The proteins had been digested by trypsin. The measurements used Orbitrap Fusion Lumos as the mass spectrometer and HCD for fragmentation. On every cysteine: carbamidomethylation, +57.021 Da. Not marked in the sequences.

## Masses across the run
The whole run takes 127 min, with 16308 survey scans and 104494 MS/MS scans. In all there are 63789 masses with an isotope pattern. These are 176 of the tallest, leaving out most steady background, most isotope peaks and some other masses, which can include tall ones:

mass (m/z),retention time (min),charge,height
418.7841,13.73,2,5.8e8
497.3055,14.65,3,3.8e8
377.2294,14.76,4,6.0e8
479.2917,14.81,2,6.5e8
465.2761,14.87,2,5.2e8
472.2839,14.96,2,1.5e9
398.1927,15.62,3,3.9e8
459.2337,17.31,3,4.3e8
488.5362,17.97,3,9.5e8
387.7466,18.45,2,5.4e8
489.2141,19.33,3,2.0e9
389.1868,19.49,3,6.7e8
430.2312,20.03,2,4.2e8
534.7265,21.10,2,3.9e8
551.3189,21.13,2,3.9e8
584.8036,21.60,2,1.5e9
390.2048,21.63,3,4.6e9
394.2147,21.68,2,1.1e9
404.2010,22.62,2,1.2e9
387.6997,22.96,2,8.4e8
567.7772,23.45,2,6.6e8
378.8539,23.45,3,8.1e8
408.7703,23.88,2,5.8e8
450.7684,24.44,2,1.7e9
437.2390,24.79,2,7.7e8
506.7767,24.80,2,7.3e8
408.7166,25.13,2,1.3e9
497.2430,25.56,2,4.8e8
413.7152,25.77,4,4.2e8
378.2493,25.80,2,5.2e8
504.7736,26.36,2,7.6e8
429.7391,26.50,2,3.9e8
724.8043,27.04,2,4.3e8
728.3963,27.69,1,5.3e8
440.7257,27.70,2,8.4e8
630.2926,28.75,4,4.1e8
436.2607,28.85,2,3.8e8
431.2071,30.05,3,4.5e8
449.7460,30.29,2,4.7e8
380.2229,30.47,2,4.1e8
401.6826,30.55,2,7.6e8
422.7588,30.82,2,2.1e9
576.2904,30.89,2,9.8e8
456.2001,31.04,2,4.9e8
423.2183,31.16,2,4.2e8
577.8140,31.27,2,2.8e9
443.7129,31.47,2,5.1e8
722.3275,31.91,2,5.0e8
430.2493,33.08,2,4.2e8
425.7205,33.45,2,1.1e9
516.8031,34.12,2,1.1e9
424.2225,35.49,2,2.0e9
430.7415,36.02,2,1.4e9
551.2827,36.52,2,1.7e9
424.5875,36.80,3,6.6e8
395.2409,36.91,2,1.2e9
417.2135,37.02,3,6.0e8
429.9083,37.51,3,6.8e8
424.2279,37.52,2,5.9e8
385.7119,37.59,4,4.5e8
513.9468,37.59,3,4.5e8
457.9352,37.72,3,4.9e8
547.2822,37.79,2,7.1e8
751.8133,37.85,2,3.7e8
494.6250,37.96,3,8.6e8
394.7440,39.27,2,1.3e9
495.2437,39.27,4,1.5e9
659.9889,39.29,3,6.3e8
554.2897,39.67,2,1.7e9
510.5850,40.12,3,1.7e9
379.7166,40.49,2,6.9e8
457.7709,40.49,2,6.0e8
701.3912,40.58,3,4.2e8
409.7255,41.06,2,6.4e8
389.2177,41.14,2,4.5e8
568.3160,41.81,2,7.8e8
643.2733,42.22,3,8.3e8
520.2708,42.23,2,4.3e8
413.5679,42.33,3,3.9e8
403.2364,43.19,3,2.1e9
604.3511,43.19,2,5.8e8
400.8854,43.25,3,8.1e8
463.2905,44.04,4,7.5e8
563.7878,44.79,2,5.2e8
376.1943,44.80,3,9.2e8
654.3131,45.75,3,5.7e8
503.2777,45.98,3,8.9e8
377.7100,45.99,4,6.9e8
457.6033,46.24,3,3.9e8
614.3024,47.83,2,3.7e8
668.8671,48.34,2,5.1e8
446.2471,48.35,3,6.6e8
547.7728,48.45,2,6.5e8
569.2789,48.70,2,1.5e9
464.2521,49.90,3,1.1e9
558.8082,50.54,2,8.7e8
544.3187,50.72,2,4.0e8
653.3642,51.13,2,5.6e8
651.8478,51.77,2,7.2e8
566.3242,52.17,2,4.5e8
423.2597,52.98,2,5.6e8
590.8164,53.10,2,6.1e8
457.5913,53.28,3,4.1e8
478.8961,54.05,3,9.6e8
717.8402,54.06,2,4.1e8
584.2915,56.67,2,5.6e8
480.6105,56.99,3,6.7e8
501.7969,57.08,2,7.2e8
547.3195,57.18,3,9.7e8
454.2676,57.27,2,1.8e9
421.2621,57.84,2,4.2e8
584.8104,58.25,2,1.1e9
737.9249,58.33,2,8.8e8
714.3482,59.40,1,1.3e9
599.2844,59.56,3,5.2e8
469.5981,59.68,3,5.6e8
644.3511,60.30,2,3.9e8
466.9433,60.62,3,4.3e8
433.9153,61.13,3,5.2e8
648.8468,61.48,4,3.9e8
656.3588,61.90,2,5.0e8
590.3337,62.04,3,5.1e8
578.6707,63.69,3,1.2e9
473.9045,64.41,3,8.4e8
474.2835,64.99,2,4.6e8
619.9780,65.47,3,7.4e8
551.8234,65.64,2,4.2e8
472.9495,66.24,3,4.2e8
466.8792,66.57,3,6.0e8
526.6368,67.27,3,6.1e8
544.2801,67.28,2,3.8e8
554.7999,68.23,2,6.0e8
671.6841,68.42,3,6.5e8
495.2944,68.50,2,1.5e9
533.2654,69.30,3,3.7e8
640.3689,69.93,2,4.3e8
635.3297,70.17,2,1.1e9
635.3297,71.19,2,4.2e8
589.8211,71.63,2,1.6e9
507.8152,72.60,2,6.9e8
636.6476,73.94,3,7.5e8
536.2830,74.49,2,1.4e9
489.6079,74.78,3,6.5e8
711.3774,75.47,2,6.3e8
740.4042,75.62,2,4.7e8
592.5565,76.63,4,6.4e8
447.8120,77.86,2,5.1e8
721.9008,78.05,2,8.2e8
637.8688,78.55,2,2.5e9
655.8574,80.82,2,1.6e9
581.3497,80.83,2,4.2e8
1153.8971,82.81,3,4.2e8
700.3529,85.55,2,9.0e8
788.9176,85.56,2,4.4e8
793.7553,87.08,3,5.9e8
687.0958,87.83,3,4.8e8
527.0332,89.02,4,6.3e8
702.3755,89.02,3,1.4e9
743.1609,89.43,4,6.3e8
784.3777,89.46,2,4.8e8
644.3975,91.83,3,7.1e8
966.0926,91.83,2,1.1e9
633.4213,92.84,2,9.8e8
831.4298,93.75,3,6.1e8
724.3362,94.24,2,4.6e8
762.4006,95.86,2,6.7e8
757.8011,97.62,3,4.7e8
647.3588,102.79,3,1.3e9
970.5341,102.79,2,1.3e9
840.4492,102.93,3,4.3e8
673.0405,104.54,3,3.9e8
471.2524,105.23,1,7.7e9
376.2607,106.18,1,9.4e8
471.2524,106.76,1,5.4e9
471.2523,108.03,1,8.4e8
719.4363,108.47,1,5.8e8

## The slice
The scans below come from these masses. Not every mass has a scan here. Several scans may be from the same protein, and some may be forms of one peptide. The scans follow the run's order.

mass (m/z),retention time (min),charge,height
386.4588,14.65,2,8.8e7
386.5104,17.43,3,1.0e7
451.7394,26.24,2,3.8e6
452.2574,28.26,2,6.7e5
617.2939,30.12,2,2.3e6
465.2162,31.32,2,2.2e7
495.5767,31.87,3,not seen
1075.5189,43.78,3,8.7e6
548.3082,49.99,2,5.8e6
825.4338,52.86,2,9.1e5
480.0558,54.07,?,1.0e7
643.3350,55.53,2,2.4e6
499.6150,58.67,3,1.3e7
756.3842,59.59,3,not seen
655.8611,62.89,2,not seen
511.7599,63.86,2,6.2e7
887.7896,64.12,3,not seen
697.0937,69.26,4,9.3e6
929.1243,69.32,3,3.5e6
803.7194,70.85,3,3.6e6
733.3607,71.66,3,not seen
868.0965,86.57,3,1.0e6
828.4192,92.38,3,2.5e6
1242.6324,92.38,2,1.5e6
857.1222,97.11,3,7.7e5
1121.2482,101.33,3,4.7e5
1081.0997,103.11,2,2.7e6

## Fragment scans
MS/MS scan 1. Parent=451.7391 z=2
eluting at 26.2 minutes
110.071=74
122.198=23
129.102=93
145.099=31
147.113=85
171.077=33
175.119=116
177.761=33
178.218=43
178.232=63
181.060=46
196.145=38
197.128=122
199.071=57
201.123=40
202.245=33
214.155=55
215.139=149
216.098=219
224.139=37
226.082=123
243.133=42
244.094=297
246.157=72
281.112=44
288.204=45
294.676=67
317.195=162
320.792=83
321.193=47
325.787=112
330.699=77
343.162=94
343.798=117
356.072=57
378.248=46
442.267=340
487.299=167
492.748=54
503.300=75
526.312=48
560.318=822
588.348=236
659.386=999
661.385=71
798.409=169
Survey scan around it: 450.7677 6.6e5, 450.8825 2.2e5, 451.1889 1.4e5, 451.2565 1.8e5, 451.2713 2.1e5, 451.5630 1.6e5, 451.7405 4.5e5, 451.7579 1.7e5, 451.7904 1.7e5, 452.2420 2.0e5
Assigned peaks: y1 +R = 175.119, y2 +L = 288.204, y4 +SQ = 503.300, y5 +G = 560.318, y6 +V = 659.386, b2 +NE = 244.094, b3 +V = 343.162, y6-H2O^2+ = 321.193, b2-H2O = 226.082, a2 = 216.098
Possible sequences:
- NEVGSQLR (high)

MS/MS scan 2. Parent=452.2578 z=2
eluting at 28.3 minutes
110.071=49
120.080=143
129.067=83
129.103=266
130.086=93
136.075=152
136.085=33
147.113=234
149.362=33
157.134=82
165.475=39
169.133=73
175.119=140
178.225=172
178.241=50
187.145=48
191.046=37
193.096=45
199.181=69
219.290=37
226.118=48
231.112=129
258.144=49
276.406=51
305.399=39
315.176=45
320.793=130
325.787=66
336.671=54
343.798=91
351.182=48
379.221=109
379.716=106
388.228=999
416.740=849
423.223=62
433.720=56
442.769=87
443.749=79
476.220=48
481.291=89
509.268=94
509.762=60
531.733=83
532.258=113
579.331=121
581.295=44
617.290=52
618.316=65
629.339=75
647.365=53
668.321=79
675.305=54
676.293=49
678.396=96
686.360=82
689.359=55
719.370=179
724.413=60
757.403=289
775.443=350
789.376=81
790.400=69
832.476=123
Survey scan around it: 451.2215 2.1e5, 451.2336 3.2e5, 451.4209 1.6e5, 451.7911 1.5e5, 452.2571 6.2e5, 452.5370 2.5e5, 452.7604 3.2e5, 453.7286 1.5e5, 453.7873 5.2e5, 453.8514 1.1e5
Assigned peaks: y1 +K = 147.113, y3 +FE = 423.223, y4 +R = 579.331, y5 +V = 678.396, y6 +P = 775.443, y6^2+ = 388.228, y7 +G = 832.476, y7^2+ = 416.740, b2 +AG = 129.067, b3 +P = 226.118, b5 +VR = 481.291, b7 +FE = 757.403, y1-H2O = 129.103, y1-NH3 = 130.086, y2-H2O = 258.144, y6-H2O^2+ = 379.221, y6-NH3^2+ = 379.716, precursor-NH3^2+ = 443.749, internal-PVRFE = 629.339, immonium F = 120.080
Possible sequences:
- AGPVRFEK (very high)

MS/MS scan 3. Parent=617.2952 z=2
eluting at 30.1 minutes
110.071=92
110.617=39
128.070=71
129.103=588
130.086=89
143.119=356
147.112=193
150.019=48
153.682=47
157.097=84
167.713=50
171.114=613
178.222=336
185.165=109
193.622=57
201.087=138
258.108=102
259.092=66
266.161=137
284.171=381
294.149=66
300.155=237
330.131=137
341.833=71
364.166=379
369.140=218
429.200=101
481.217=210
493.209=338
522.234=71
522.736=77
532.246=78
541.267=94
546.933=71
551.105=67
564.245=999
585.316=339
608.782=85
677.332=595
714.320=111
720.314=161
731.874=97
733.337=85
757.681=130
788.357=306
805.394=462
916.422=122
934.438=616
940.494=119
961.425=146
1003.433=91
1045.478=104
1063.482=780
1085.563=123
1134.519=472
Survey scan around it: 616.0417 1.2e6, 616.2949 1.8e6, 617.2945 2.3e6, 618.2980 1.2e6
Assigned peaks: y1 +K = 147.112, y3 +CG = 364.166, y4 +E = 493.209, y5 +A = 564.245, y6 +L = 677.332, y7 +Q = 805.394, y8 +E = 934.438, y9 +E = 1063.482, y9^2+ = 532.246, y10 +A = 1134.519, b2 +VA = 171.114, b3 +E = 300.155, b4 +E = 429.200, y1-H2O = 129.103, y1-NH3 = 130.086, y7-NH3 = 788.357, y8-H2O = 916.422, y9-H2O = 1045.478, a2 = 143.119, precursor-NH3^2+ = 608.782, internal-AE = 201.087, internal-EQ = 258.108, internal-EE = 259.092, internal-AEE = 330.131
Possible sequences:
- VAEEQLAECGK (very high)

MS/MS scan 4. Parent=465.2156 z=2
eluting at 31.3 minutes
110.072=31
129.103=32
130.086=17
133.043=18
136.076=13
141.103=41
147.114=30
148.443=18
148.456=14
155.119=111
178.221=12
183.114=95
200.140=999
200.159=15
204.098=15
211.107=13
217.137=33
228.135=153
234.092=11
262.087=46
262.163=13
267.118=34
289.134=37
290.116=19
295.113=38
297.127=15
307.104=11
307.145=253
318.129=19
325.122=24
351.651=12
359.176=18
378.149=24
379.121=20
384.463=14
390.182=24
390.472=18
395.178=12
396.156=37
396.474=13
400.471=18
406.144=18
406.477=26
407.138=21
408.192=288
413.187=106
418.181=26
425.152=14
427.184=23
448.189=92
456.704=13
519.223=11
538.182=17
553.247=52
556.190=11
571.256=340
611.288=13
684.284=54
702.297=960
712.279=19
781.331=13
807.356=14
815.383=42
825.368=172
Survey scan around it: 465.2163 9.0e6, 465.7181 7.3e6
Assigned peaks: y1 +K = 147.114, y2 +C = 307.145, y3 +T = 408.192, y4 +Y = 571.256, y5 +M = 702.297, y5^2+ = 351.651, y6 +I = 815.383, b2 +NI = 228.135, b3 +M = 359.176, y1-H2O = 129.103, y1-NH3 = 130.086, y2-H2O = 289.134, y2-NH3 = 290.116, y3-H2O = 390.182, y4-H2O = 553.247, y5-H2O = 684.284, b2-NH3 = 211.107, a2 = 200.140, precursor-NH3^2+ = 456.704, internal-TC-CO = 234.092, internal-TC = 262.087, internal-MY-CO = 267.118, internal-MY = 295.113, internal-YTC-H2O = 407.138, internal-YTC = 425.152, internal-MYTC = 556.190, immonium C(cam) = 133.043, immonium Y = 136.076
Possible sequences:
- NIMYTCK (very high)

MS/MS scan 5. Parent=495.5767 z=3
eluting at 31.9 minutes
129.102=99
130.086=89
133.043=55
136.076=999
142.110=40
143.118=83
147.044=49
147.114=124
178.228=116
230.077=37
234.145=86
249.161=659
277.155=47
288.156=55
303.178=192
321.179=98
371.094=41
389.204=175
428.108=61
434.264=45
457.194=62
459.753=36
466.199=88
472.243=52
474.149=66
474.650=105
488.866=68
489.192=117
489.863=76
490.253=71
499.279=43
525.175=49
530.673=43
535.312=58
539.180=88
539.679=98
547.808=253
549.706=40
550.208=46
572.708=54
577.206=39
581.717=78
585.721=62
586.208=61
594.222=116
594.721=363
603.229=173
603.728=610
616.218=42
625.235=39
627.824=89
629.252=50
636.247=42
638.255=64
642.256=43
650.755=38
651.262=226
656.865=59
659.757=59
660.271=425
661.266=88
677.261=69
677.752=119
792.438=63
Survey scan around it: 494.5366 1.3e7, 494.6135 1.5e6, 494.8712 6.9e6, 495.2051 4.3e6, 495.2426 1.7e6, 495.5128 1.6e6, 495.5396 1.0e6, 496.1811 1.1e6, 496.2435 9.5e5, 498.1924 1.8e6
Assigned peaks: y2 +QR = 303.178, y8^2+ = 499.279, y9^2+ +P = 547.808, y10^2+ +C = 627.824, b2 +DN = 230.077, immonium C(cam) = 133.043
Possible sequences:
- DNCPLVRNPDQR via the M+1 peak (low)

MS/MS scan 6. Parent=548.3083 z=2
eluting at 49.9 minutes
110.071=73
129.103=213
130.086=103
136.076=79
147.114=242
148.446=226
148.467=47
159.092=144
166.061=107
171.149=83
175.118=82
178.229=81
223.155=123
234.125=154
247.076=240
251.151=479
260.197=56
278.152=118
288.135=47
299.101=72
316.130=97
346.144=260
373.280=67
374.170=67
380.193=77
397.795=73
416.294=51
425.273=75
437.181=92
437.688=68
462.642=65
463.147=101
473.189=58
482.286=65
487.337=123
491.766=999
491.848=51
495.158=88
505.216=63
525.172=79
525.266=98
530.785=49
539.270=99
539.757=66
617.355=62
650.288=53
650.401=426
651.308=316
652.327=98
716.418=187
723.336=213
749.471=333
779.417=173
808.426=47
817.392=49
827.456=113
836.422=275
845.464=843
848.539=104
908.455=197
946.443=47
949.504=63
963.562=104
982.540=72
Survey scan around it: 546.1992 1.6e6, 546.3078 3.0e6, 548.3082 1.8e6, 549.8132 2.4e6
Assigned peaks: y1 +K = 147.114, y2 +I = 260.197, y3 +L = 373.280, y5 +ED = 617.355, y6 +V = 716.418, y7 +E = 845.464, y8 +H = 982.540, y8^2+ = 491.766, b2 +LH = 251.151, b3 +E = 380.193, b6 +VED = 723.336, b7 +L = 836.422, b8 +I = 949.504, y1-H2O = 129.103, y1-NH3 = 130.086, y7-H2O = 827.456, a2 = 223.155, a7 = 808.426, internal-EVED = 473.189, immonium H = 110.071
Possible sequences:
- LHEVEDLIK (very high)

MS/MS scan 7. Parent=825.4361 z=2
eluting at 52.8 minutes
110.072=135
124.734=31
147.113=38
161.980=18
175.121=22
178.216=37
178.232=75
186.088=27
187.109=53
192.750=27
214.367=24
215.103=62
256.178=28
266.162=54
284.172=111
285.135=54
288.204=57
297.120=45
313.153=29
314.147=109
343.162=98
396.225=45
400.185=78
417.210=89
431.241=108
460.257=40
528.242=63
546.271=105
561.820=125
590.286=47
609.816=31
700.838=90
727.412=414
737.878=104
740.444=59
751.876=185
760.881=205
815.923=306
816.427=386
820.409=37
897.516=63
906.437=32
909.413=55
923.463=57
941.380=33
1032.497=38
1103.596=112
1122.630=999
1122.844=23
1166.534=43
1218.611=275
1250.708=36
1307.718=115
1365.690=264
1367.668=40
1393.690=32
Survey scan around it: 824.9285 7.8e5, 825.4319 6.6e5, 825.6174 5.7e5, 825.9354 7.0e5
Assigned peaks: y1 +R = 175.121, y2 +L = 288.204, y4 +GD = 460.257, y7 +PVA = 727.412, y9 +AV = 897.516, y11 +PQ = 1122.630, y11^2+ = 561.820, y13 +GQ = 1307.718, b2 +DV = 215.103, b3 +Q = 343.162, b4 +G = 400.185, b5 +Q = 528.242, b9 = 923.463, b9-NH3 = 906.437, a2 = 187.109, precursor-H2O^2+ = 816.427, internal-QG = 186.088, internal-QGQ = 314.147, internal-PQAV = 396.225
Possible sequences:
- DVQGQPQAVPVAGDLR (very high)

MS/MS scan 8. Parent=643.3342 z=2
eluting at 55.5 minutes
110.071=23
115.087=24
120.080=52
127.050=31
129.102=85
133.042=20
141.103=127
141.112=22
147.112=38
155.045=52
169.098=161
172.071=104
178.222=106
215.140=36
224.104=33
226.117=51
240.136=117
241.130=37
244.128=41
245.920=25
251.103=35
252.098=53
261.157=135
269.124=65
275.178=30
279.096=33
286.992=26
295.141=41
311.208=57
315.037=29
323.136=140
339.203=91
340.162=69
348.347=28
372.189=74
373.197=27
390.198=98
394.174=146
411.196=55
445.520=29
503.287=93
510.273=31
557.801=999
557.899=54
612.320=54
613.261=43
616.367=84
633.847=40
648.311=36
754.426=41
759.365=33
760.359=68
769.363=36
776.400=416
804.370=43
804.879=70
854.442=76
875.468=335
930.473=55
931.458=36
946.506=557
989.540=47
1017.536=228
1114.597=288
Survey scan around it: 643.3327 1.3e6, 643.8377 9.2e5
Assigned peaks: y1 +K = 147.112, y2 +N = 261.157, y3 +E = 390.198, y4 +L = 503.287, y5 +L = 616.367, y6 +C = 776.400, y7 +V = 875.468, y8 +A = 946.506, y9 +A = 1017.536, y10 +P = 1114.597, y10^2+ = 557.801, b2 +GN = 172.071, b3 +P = 269.124, b4 +A = 340.162, b5 +A = 411.196, b6 +V = 510.273, y1-H2O = 129.102, y2-NH3 = 244.128, y3-H2O = 372.189, y6-NH3 = 759.365, b2-NH3 = 155.045, b3-NH3 = 252.098, b4-NH3 = 323.136, b5-NH3 = 394.174, a3 = 241.130, internal-PA-CO = 141.103, internal-PA = 169.098, internal-PAA = 240.136, internal-PAAV = 339.203, internal-PAAVCL = 612.320, immonium C(cam) = 133.042
Possible sequences:
- GNPAAVCLLENK (very high)

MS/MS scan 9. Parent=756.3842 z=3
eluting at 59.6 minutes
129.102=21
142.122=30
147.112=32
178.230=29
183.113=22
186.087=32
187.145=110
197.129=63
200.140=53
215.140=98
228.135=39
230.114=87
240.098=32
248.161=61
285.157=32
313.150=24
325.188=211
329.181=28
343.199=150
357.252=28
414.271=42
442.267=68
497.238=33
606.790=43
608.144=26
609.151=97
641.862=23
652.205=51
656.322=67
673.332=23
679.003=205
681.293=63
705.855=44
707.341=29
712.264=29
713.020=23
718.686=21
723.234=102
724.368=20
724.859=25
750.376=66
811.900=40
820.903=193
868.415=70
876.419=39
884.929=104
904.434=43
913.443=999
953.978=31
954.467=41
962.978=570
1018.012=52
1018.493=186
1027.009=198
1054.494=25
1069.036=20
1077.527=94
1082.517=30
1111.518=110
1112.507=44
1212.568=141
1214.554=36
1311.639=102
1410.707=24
Assigned peaks: y1 +K = 147.112, y2 +T = 248.161, y7 = 868.415, y8 +W = 1054.494, y9 +G = 1111.518, y10 +T = 1212.568, y10^2+ = 606.790, y11 +V = 1311.639, y11^2+ = 656.322, y12 +V = 1410.707, y12^2+ = 705.855, y14^2+ +ET = 820.903, y15^2+ +Q = 884.929, y16^2+ +G = 913.443, y17^2+ +V = 962.978, y18^2+ +Q = 1027.009, y19^2+ +T = 1077.527, y19^3+ = 718.686, b2 +LT = 215.140, b3 +Q = 343.199, b4 +V = 442.267, y1-H2O = 129.102, y14-H2O^2+ = 811.900, y15-NH3^2+ = 876.419, y16-H2O^2+ = 904.434, y17-H2O^2+ = 953.978, y17-NH3^2+ = 954.467, y18-H2O^2+ = 1018.012, y18-NH3^2+ = 1018.493, b2-H2O = 197.129, b3-H2O = 325.188, a2 = 187.145, a4 = 414.271, precursor-H2O^3+ = 750.376, internal-GQ = 186.087, internal-QV-CO = 200.140, internal-QV = 228.135, internal-TQ = 230.114, internal-QVG = 285.157, internal-TQV = 329.181
Possible sequences:
- LTQVGQETVVTGWGYRDETK (very high)

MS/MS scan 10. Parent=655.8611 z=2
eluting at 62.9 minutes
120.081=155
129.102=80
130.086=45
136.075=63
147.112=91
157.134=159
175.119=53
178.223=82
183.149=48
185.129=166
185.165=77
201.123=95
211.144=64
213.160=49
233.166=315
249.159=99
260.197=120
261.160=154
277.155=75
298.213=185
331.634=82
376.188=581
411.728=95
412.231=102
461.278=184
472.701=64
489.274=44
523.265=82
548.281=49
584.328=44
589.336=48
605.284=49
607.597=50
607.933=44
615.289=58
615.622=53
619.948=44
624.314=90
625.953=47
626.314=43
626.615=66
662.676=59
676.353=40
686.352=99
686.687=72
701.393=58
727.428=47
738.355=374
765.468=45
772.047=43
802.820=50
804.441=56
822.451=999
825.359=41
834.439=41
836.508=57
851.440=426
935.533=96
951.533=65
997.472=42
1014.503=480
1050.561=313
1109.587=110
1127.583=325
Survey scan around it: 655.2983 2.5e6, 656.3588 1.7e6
Assigned peaks: y1 +K = 147.112, y3 +HQ = 412.231, y7 = 822.451, y7^2+ = 411.728, y8 +I = 935.533, y9 +D = 1050.561, b2 +FI = 261.160, b3 +D = 376.188, b4 +I = 489.274, y1-H2O = 129.102, y1-NH3 = 130.086, y7-H2O = 804.441, a2 = 233.166, internal-PVVDH = 548.281, immonium F = 120.081
Possible sequences:
- FIDIPVVDHQK (very high)
Probably co-isolated: AILYLNTGYQR (2+), giving y1 = 175.119, b2 = 185.129, b3 = 298.213, b4 = 461.278, y4 = 523.265, y5 = 624.314, y6 = 738.355, y7 = 851.440, y8 = 1014.503, y9 = 1127.583

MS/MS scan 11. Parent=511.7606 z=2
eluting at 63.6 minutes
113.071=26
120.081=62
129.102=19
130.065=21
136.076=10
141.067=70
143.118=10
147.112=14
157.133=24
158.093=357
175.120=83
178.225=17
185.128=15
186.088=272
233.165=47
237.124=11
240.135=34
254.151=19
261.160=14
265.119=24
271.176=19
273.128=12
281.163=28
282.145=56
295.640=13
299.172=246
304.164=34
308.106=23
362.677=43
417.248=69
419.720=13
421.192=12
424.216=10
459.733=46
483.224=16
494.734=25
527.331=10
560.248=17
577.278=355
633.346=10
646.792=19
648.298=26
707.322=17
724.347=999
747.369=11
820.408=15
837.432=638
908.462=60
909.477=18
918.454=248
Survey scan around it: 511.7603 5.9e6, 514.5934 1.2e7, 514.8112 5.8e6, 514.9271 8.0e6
Assigned peaks: y1 +R = 175.120, y2 +E = 304.164, y3 +L = 417.248, y4 +C = 577.278, y5 +F = 724.347, y5^2+ = 362.677, y6 +L = 837.432, y7 +A = 908.462, b2 +NA = 186.088, b3 +L = 299.172, y4-NH3 = 560.248, y5-NH3 = 707.322, y6-NH3 = 820.408, b3-H2O = 281.163, b3-NH3 = 282.145, a2 = 158.093, a3 = 271.176, internal-AL-CO = 157.133, internal-AL = 185.128, internal-LF-CO = 233.165, internal-LF = 261.160, internal-FC = 308.106, internal-LFC = 421.192, immonium F = 120.081
Possible sequences:
- NALFCLER (very high)

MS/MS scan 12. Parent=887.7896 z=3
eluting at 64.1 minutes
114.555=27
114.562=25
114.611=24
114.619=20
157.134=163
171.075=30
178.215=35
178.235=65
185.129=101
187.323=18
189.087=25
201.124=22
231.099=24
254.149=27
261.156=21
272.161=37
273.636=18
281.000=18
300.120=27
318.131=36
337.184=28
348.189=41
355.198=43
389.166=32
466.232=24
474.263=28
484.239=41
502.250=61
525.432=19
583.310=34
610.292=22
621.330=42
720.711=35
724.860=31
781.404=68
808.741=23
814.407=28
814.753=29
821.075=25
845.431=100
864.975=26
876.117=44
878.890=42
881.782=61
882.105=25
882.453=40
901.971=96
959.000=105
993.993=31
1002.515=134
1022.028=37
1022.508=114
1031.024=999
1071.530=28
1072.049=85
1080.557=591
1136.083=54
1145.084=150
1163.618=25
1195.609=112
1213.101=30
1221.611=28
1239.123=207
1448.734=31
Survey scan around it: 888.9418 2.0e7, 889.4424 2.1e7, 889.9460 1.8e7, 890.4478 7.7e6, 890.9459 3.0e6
Assigned peaks: y2 +NK = 261.156, y3 +S = 348.189, y6 +SSV = 621.330, y13 = 1448.734, y13^2+ = 724.860, y14^2+ +L = 781.404, y15^2+ +Q = 845.431, y16^2+ +L = 901.971, y17^2+ +N = 959.000, y18^2+ +S = 1002.515, y19^2+ +G = 1031.024, y20^2+ +V = 1080.557, y21^2+ +E = 1145.084, y22^2+ +T = 1195.609, y23^2+ +S = 1239.123, b2 +AL = 185.129, b3 +S = 272.161, b5 +TE = 502.250, y18-NH3^2+ = 993.993, y19-H2O^2+ = 1022.028, y19-NH3^2+ = 1022.508, y20-NH3^2+ = 1072.049, y21-H2O^2+ = 1136.083, b3-H2O = 254.149, b4-H2O = 355.198, b5-H2O = 484.239, b6-H2O = 583.310, a2 = 157.134, precursor-H2O^3+ = 881.782, precursor-NH3^3+ = 882.105, internal-ST-H2O = 171.075, internal-ST = 189.087, internal-LS = 201.124, internal-TE = 231.099, internal-STE-H2O = 300.120, internal-STE = 318.131, internal-DSSV = 389.166
Possible sequences:
- ALSTEVGSNLQLNLNTNRDSSVSNK (very high)

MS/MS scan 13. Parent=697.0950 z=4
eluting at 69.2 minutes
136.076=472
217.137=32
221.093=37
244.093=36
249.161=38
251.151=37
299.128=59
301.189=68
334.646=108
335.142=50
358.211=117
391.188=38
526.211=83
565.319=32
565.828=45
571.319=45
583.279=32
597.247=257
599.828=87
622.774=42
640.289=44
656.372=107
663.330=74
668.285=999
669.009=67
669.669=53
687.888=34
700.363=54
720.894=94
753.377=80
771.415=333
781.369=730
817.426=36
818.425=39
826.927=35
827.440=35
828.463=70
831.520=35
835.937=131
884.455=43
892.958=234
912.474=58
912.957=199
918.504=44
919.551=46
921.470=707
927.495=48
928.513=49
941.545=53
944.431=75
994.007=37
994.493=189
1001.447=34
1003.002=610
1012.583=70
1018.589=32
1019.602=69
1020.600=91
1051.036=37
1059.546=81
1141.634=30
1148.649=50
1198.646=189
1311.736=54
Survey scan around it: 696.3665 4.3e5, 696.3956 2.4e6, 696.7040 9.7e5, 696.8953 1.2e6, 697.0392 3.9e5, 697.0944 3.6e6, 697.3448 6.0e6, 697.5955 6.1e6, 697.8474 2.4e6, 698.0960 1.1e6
Assigned peaks: y3 +PGK = 301.189, y4 +G = 358.211, y6 +NV = 571.319, y7 +E = 700.363, y8 +K = 828.463, y9 +L = 941.545, y10 +A = 1012.583, y11 +E = 1141.634, y12 +G = 1198.646, y12^2+ = 599.828, y13 +I = 1311.736, y13^2+ = 656.372, y14^2+ +E = 720.894, y15^2+ +T = 771.415, y16^2+ +E = 835.937, y17^2+ +N = 892.958, y18^2+ +G = 921.470, y19^2+ +Y = 1003.002, y19^3+ = 669.009, y20^2+ +I = 1059.546, b2 +HI = 251.151, b4 +DC = 526.211, b5 +A = 597.247, b5^2+ = 299.128, b6 +A = 668.285, b6^2+ = 334.646, b7 +I = 781.369, b7^2+ = 391.188, b8 +Y = 944.431, b9 +G = 1001.447, b11^2+ +NE = 622.774, y16-H2O^2+ = 826.927, y17-NH3^2+ = 884.455, y18-H2O^2+ = 912.474, y18-NH3^2+ = 912.957, y19-H2O^2+ = 994.007, y19-NH3^2+ = 994.493, y20-NH3^2+ = 1051.036, a6 = 640.289, a7 = 753.377, internal-YG = 221.093, internal-NE = 244.093, immonium Y = 136.076
Possible sequences:
- HIDCAAIYGNETEIGEALKENVGPGK (very high)

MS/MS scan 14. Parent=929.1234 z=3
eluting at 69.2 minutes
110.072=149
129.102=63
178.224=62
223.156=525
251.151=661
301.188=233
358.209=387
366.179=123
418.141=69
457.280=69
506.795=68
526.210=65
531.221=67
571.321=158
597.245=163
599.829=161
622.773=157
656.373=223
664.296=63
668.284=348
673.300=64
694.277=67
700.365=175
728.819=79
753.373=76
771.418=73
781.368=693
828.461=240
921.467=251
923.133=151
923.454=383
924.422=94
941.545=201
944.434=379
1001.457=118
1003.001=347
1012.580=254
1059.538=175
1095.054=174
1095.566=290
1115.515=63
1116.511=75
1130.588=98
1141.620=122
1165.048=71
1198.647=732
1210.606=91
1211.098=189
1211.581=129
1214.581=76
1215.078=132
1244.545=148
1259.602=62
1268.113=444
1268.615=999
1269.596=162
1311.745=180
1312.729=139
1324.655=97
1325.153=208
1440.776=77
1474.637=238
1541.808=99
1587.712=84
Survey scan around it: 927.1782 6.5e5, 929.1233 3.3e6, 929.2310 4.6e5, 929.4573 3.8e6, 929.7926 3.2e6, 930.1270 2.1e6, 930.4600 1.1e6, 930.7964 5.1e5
Same neutral mass as scan 13, at another charge and at about the same time. Shared peaks include scan 13's y12, y12^2+, y13, y13^2+, y15^2+, y18^2+, y19^2+ and y20^2+.
Assigned peaks: y3 +PGK = 301.188, y4 +G = 358.209, y5 +V = 457.280, y6 +N = 571.321, y7 +E = 700.365, y8 +K = 828.461, y9 +L = 941.545, y10 +A = 1012.580, y10^2+ = 506.795, y11 +E = 1141.620, y12 +G = 1198.647, y12^2+ = 599.829, y13 +I = 1311.745, y13^2+ = 656.373, y14 +E = 1440.776, y15 +T = 1541.808, y15^2+ = 771.418, y18^2+ +GNE = 921.467, y19^2+ +Y = 1003.001, y20^2+ +I = 1059.538, y21^2+ +A = 1095.054, y22^2+ +A = 1130.588, y23^2+ +C = 1210.606, y24^2+ +D = 1268.113, y25^2+ +I = 1324.655, b2 +HI = 251.151, b3 +D = 366.179, b4 +C = 526.210, b5 +A = 597.245, b6 +A = 668.284, b7 +I = 781.368, b8 +Y = 944.434, b9 +G = 1001.457, b11 +NE = 1244.545, b11^2+ = 622.773, b12^2+ +T = 673.300, b13 +E = 1474.637, b14 +I = 1587.712, b21^2+ = 1165.048, b22^2+ +V = 1214.581, y1-H2O = 129.102, y24-NH3^2+ = 1259.602, b12-H2O^2+ = 664.296, b13-H2O^2+ = 728.819, a2 = 223.156, a7 = 753.373, precursor-H2O^3+ = 923.133, precursor-NH3^3+ = 923.454, internal-DCAA = 418.141, immonium H = 110.072, y23^2+ M+1 = 1211.098, b22^2+ M+1 = 1215.078, y24^2+ M+1 = 1268.615, y25^2+ M+1 = 1325.153
Possible sequences:
- HIDCAAIYGNETEIGEALKENVGPGK (very high)

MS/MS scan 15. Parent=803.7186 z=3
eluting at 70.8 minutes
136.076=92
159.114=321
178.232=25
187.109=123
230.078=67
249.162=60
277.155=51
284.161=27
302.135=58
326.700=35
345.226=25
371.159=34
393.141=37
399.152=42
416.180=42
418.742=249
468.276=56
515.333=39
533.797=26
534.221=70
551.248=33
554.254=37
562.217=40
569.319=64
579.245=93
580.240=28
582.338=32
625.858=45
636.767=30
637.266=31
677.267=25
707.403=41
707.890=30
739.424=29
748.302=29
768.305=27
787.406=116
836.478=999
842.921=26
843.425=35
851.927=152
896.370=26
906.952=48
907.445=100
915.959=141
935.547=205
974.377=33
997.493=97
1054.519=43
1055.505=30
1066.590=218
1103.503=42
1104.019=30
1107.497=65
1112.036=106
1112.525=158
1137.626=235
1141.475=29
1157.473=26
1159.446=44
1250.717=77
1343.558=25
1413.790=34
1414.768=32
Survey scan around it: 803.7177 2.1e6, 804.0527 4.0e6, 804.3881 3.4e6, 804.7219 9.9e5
Assigned peaks: y3 +VAR = 345.226, y5 +AV = 515.333, y6^2+ +H = 326.700, y7 +S = 739.424, y8 +P = 836.478, y8^2+ = 418.742, y9 +V = 935.547, y9^2+ = 468.276, y10 +M = 1066.590, y10^2+ = 533.797, y11 +A = 1137.626, y11^2+ = 569.319, y12 +L = 1250.717, y12^2+ = 625.858, y13 +Y = 1413.790, y14^2+ +C = 787.406, y15^2+ +E = 851.927, y16^2+ +Q = 915.959, y17^2+ +Y = 997.493, y18^2+ +N = 1054.519, y19^2+ +D = 1112.036, b2 +SV = 187.109, b3 +D = 302.135, b4 +N = 416.180, b5 +Y = 579.245, b9 = 1159.446, b11 +LA = 1343.558, y15-H2O^2+ = 842.921, y15-NH3^2+ = 843.425, y16-H2O^2+ = 906.952, y16-NH3^2+ = 907.445, y19-NH3^2+ = 1103.503, b4-NH3 = 399.152, b5-NH3 = 562.217, a2 = 159.114, a5 = 551.248, internal-DN = 230.078, internal-YL-CO = 249.162, internal-YL = 277.155, internal-VPS = 284.161, internal-DNY = 393.141, immonium Y = 136.076
Possible sequences:
- SVDNYQECYLAMVPSHAVVAR (very high)

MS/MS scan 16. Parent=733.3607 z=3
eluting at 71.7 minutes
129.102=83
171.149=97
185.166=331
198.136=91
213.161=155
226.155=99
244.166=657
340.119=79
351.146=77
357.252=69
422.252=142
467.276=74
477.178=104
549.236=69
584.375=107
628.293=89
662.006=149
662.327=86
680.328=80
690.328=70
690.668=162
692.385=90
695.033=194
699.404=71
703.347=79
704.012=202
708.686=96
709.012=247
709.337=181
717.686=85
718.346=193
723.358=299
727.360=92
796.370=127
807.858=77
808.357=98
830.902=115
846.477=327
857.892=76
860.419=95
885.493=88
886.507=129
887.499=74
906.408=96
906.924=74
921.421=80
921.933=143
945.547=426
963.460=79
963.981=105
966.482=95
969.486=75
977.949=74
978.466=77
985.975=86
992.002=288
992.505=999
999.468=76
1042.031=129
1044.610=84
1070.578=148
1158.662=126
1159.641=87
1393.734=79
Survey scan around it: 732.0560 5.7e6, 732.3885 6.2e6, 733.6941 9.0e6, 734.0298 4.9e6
Assigned peaks: no ion series assigned
Possible sequences: not identified

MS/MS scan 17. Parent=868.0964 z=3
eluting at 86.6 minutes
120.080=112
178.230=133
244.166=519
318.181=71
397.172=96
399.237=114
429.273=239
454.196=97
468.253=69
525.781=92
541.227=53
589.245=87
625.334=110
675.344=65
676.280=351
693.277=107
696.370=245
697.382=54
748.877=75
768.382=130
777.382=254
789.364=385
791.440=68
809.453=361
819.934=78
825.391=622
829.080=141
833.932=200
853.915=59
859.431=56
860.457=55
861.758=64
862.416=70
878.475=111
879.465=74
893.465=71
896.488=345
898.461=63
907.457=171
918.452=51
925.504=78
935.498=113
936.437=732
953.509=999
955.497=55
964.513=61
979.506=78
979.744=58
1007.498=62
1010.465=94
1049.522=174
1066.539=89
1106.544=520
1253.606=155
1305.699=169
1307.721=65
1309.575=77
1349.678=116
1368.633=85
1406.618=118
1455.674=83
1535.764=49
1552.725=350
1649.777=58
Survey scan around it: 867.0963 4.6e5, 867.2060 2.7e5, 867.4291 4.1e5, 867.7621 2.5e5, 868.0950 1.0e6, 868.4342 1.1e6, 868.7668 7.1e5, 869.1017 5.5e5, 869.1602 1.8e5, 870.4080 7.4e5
Assigned peaks: y2 +PK = 244.166, y5 +DDD = 589.245, y6 +S = 676.280, y7 +L = 789.364, y8 +F = 936.437, y9 +L = 1049.522, y10 +G = 1106.544, y11 +F = 1253.606, y12 +D = 1368.633, y13 +S = 1455.674, y14 +P = 1552.725, y15 +P = 1649.777, y15^2+ = 825.391, y16^2+ +G = 853.915, b3 +ERI = 399.237, b5 +PE = 625.334, b6 +A = 696.370, b7 +L = 809.453, b8 +S = 896.488, b9 +G = 953.509, b10^2+ +P = 525.781, b13 +PSD = 1349.678, b13^2+ = 675.344, b14^2+ +F = 748.877, b15^2+ +G = 777.382, b16^2+ +L = 833.932, b17^2+ +F = 907.457, b7-H2O = 791.440, b8-H2O = 878.475, b8-NH3 = 879.465, b9-H2O = 935.498, b9-H2O^2+ = 468.253, b15-H2O = 1535.764, b15-H2O^2+ = 768.382, b17-H2O^2+ = 898.461, b18-NH3^2+ = 955.497, precursor-NH3^3+ = 862.416, internal-FGL = 318.181, internal-PPSD = 397.172, immonium F = 120.080
Possible sequences:
- ERIPEALSGPPSDFGLFLSDDDPK (very high)

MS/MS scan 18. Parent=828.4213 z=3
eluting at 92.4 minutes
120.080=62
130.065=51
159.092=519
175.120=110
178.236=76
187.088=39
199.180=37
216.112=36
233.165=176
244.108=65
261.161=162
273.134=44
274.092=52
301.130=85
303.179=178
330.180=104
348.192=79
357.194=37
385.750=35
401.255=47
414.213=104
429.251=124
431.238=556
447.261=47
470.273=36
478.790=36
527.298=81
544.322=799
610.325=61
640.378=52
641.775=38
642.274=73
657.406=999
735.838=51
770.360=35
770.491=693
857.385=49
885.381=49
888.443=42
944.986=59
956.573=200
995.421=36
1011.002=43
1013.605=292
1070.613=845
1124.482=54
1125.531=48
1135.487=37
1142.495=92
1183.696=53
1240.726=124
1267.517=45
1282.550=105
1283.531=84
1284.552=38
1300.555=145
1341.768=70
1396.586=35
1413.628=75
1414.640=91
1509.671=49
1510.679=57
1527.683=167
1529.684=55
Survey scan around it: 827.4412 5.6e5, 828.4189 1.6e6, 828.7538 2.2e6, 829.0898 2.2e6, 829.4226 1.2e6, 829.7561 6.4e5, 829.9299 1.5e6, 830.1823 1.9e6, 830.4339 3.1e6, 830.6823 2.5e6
Assigned peaks: y1 +R = 175.120, y2 +Q = 303.179, y3 +Q = 431.238, y4 +I = 544.322, y5 +L = 657.406, y6 +L = 770.491, y6^2+ = 385.750, y7 +W = 956.573, y7^2+ = 478.790, y8 +G = 1013.605, y9 +G = 1070.613, y10 +L = 1183.696, y11 +G = 1240.726, y12 +T = 1341.768, b2 +IF = 261.161, b3 +S = 348.192, b4 +V = 447.261, b5 +Y = 610.325, b6 +C = 770.360, b7 +D = 885.381, b9 +QE = 1142.495, b11 +TG = 1300.555, b12 +L = 1413.628, b14 +GG = 1527.683, y3-NH3 = 414.213, y4-NH3 = 527.298, y5-NH3 = 640.378, y7-NH3^2+ = 470.273, b3-H2O = 330.180, b4-H2O = 429.251, b8-H2O = 995.421, b9-H2O = 1124.482, b11-H2O = 1282.550, b11-NH3 = 1283.531, b14-H2O = 1509.671, a2 = 233.165, a7 = 857.385, internal-GW-CO = 216.112, internal-GW = 244.108, internal-GGW = 301.130, internal-GWL = 357.194, immonium F = 120.080, immonium W = 159.092, b12 M+1 = 1414.640, b14-H2O M+1 = 1510.679
Possible sequences:
- IFSVYCDQETGLGGWLLIQQR (very high)

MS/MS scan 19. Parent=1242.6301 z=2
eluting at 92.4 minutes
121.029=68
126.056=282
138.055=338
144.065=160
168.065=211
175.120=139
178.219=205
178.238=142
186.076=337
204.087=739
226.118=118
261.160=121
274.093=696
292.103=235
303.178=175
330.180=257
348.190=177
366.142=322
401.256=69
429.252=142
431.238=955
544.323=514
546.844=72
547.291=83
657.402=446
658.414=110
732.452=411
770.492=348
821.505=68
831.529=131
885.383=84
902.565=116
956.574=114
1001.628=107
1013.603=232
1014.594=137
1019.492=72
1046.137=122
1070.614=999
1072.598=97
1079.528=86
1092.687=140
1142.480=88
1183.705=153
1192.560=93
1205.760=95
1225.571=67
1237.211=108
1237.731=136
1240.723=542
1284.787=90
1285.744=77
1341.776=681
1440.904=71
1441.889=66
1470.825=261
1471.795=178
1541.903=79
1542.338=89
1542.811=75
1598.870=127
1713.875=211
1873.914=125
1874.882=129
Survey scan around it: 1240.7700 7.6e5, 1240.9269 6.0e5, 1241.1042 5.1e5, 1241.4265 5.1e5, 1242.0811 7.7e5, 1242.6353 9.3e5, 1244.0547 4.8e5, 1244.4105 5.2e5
Assigned peaks: y1 +R = 175.120, y2 +Q = 303.178, y3 +Q = 431.238, y4 +I = 544.323, y5 +L = 657.402, y6 +L = 770.492, y7 +W = 956.574, y8 +G = 1013.603, y9 +G = 1070.614, y10 +L = 1183.705, y11 +G = 1240.723, y12 +T = 1341.776, y13 +E = 1470.825, y14 +Q = 1598.870, y15 +D = 1713.875, y16 +C = 1873.914, b2 +IF = 261.160, b3 +S = 348.190, b7 = 885.383, b9 +QE = 1142.480, b3-H2O = 330.180, b4-H2O = 429.252
Possible sequences:
- IFSVYCDQETGLGGWLLIQQR via the M+1 peak (very high)

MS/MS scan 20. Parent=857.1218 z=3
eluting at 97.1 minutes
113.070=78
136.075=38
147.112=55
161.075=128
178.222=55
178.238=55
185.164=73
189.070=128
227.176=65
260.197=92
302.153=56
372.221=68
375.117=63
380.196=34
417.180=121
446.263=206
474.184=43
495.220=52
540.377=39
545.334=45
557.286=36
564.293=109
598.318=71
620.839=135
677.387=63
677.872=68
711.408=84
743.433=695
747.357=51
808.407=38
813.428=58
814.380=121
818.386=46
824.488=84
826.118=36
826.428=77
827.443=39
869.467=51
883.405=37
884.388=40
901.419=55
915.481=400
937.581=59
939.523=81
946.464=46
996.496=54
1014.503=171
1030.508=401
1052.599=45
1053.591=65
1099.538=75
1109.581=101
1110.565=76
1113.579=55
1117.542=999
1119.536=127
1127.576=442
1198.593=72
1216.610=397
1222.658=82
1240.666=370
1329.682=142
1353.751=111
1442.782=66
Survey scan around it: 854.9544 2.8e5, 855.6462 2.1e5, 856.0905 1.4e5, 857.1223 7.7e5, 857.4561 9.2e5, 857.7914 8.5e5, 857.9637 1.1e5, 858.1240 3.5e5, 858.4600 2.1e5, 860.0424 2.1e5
Assigned peaks: y1 +K = 147.112, y2 +L = 260.197, y4 +GE = 446.263, y5 +V = 545.334, y7 +PT = 743.433, y7^2+ = 372.221, y9 +GD = 915.481, y10 +D = 1030.508, y11 +S = 1117.542, y12 +V = 1216.610, y13 +L = 1329.682, y14 +I = 1442.782, b2 +GM = 189.070, b3 +L = 302.153, b4 +D = 417.180, b8 = 814.380, b9 +S = 901.419, b10 +L = 1014.503, b11 +I = 1127.576, b12 +I = 1240.666, b13 +L = 1353.751, y11-H2O = 1099.538, y12-H2O = 1198.593, b9-H2O = 883.405, b9-NH3 = 884.388, b10-H2O = 996.496, b11-H2O = 1109.581, b11-NH3 = 1110.565, b12-H2O = 1222.658, a2 = 161.075, internal-LI = 227.176, internal-SDGD = 375.117, internal-PNSVSL = 598.318
Possible sequences:
- GMLDPNSVSLIILVSDGDPTVGELK (very high)

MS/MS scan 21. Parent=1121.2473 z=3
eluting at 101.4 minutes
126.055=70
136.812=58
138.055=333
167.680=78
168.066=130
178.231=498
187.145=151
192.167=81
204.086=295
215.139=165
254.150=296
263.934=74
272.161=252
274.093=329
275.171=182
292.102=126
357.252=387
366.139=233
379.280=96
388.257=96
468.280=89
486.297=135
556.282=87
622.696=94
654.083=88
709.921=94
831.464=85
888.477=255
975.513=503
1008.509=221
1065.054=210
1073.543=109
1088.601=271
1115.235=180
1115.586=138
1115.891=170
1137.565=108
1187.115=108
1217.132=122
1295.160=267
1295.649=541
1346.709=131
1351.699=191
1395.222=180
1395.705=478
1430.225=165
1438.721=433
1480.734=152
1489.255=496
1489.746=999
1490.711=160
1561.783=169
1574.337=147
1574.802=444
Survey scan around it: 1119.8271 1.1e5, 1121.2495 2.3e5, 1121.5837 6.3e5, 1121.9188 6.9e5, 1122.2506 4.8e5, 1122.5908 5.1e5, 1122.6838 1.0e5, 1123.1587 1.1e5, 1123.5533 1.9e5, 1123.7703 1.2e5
Assigned peaks: y2 +QK = 275.171, y3 +I = 388.257, y7 = 831.464, y8 +G = 888.477, y9 +S = 975.513, y10 +L = 1088.601, y14 = 1561.783, y19^2+ = 1065.054, y21^2+ +MI = 1187.115, y23^2+ +SE = 1295.160, y24^2+ +I = 1351.699, y25^2+ +S = 1395.222, y26^2+ +S = 1438.721, y27^2+ +T = 1489.255, b2 +LT = 215.139, b3 +G = 272.161, b5 +LT = 486.297, b13 = 1346.709, b19^2+ = 1008.509, b21^2+ +EE = 1137.565, y26-NH3^2+ = 1430.225, y27-NH3^2+ = 1480.734, b3-H2O = 254.150, b5-H2O = 468.280, a2 = 187.145, precursor-H2O^3+ = 1115.235, precursor-NH3^3+ = 1115.586, y27^2+ M+1 = 1489.746
Possible sequences:
- LTGLTSSISEMILGHLFSQEELSGNSELIQK (very high)

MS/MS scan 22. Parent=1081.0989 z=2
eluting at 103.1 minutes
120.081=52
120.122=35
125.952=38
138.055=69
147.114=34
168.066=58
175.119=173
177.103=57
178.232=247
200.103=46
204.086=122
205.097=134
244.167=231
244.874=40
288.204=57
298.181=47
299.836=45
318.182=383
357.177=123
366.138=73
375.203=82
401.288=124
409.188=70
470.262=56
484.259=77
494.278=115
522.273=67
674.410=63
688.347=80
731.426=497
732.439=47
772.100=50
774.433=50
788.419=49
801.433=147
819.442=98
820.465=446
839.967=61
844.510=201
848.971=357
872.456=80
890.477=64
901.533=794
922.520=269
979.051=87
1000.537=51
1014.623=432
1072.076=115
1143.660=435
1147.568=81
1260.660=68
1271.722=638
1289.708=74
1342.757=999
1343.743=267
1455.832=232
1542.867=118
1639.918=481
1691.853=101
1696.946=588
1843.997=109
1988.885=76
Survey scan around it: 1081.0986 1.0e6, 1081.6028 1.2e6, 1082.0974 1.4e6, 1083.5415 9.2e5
Assigned peaks: y1 +R = 175.119, y2 +I = 288.204, y3 +L = 401.288, y5 +CI = 674.410, y6 +G = 731.426, y7 +L = 844.510, y8 +G = 901.533, y9 +L = 1014.623, y10 +E = 1143.660, y11 +Q = 1271.722, y12 +A = 1342.757, y13 +L = 1455.832, y14 +S = 1542.867, y15 +P = 1639.918, y15^2+ = 820.465, y16 +G = 1696.946, y16^2+ = 848.971, y17 +F = 1843.997, y17^2+ = 922.520, y18^2+ +L = 979.051, b2 +GF = 205.097, b3 +L = 318.182, b5 +FG = 522.273, b8 +PSL = 819.442, b9 +A = 890.477, b11 +QE = 1147.568, b12 +L = 1260.660, y16-H2O^2+ = 839.967, b7-H2O = 688.347, b8-H2O = 801.433, b9-H2O = 872.456, b10-H2O = 1000.537, a2 = 177.103, a5 = 494.278, precursor-H2O^2+ = 1072.076, internal-AQ = 200.103, immonium F = 120.081
Possible sequences:
- GFLFGPSLAQELGLGCILIR (very high)

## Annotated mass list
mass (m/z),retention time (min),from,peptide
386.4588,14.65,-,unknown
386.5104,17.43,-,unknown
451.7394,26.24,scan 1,NEVGSQLR
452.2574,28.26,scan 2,AGPVRFEK
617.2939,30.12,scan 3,VAEEQLAECGK
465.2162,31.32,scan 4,NIMYTCK
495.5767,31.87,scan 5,DNCPLVRNPDQR via the M+1 peak (uncertain)
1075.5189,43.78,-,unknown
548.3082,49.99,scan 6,LHEVEDLIK
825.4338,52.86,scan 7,DVQGQPQAVPVAGDLR
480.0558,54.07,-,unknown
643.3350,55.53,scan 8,GNPAAVCLLENK
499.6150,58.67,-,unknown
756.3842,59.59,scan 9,LTQVGQETVVTGWGYRDETK
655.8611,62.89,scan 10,FIDIPVVDHQK
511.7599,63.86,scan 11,NALFCLER
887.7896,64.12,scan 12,ALSTEVGSNLQLNLNTNRDSSVSNK
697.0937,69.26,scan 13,HIDCAAIYGNETEIGEALKENVGPGK
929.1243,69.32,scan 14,HIDCAAIYGNETEIGEALKENVGPGK
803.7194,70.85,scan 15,SVDNYQECYLAMVPSHAVVAR
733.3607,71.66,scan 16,unknown
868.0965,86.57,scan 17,ERIPEALSGPPSDFGLFLSDDDPK
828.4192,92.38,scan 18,IFSVYCDQETGLGGWLLIQQR
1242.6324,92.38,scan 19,IFSVYCDQETGLGGWLLIQQR via the M+1 peak
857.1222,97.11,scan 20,GMLDPNSVSLIILVSDGDPTVGELK
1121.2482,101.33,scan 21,LTGLTSSISEMILGHLFSQEELSGNSELIQK
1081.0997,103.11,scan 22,GFLFGPSLAQELGLGCILIR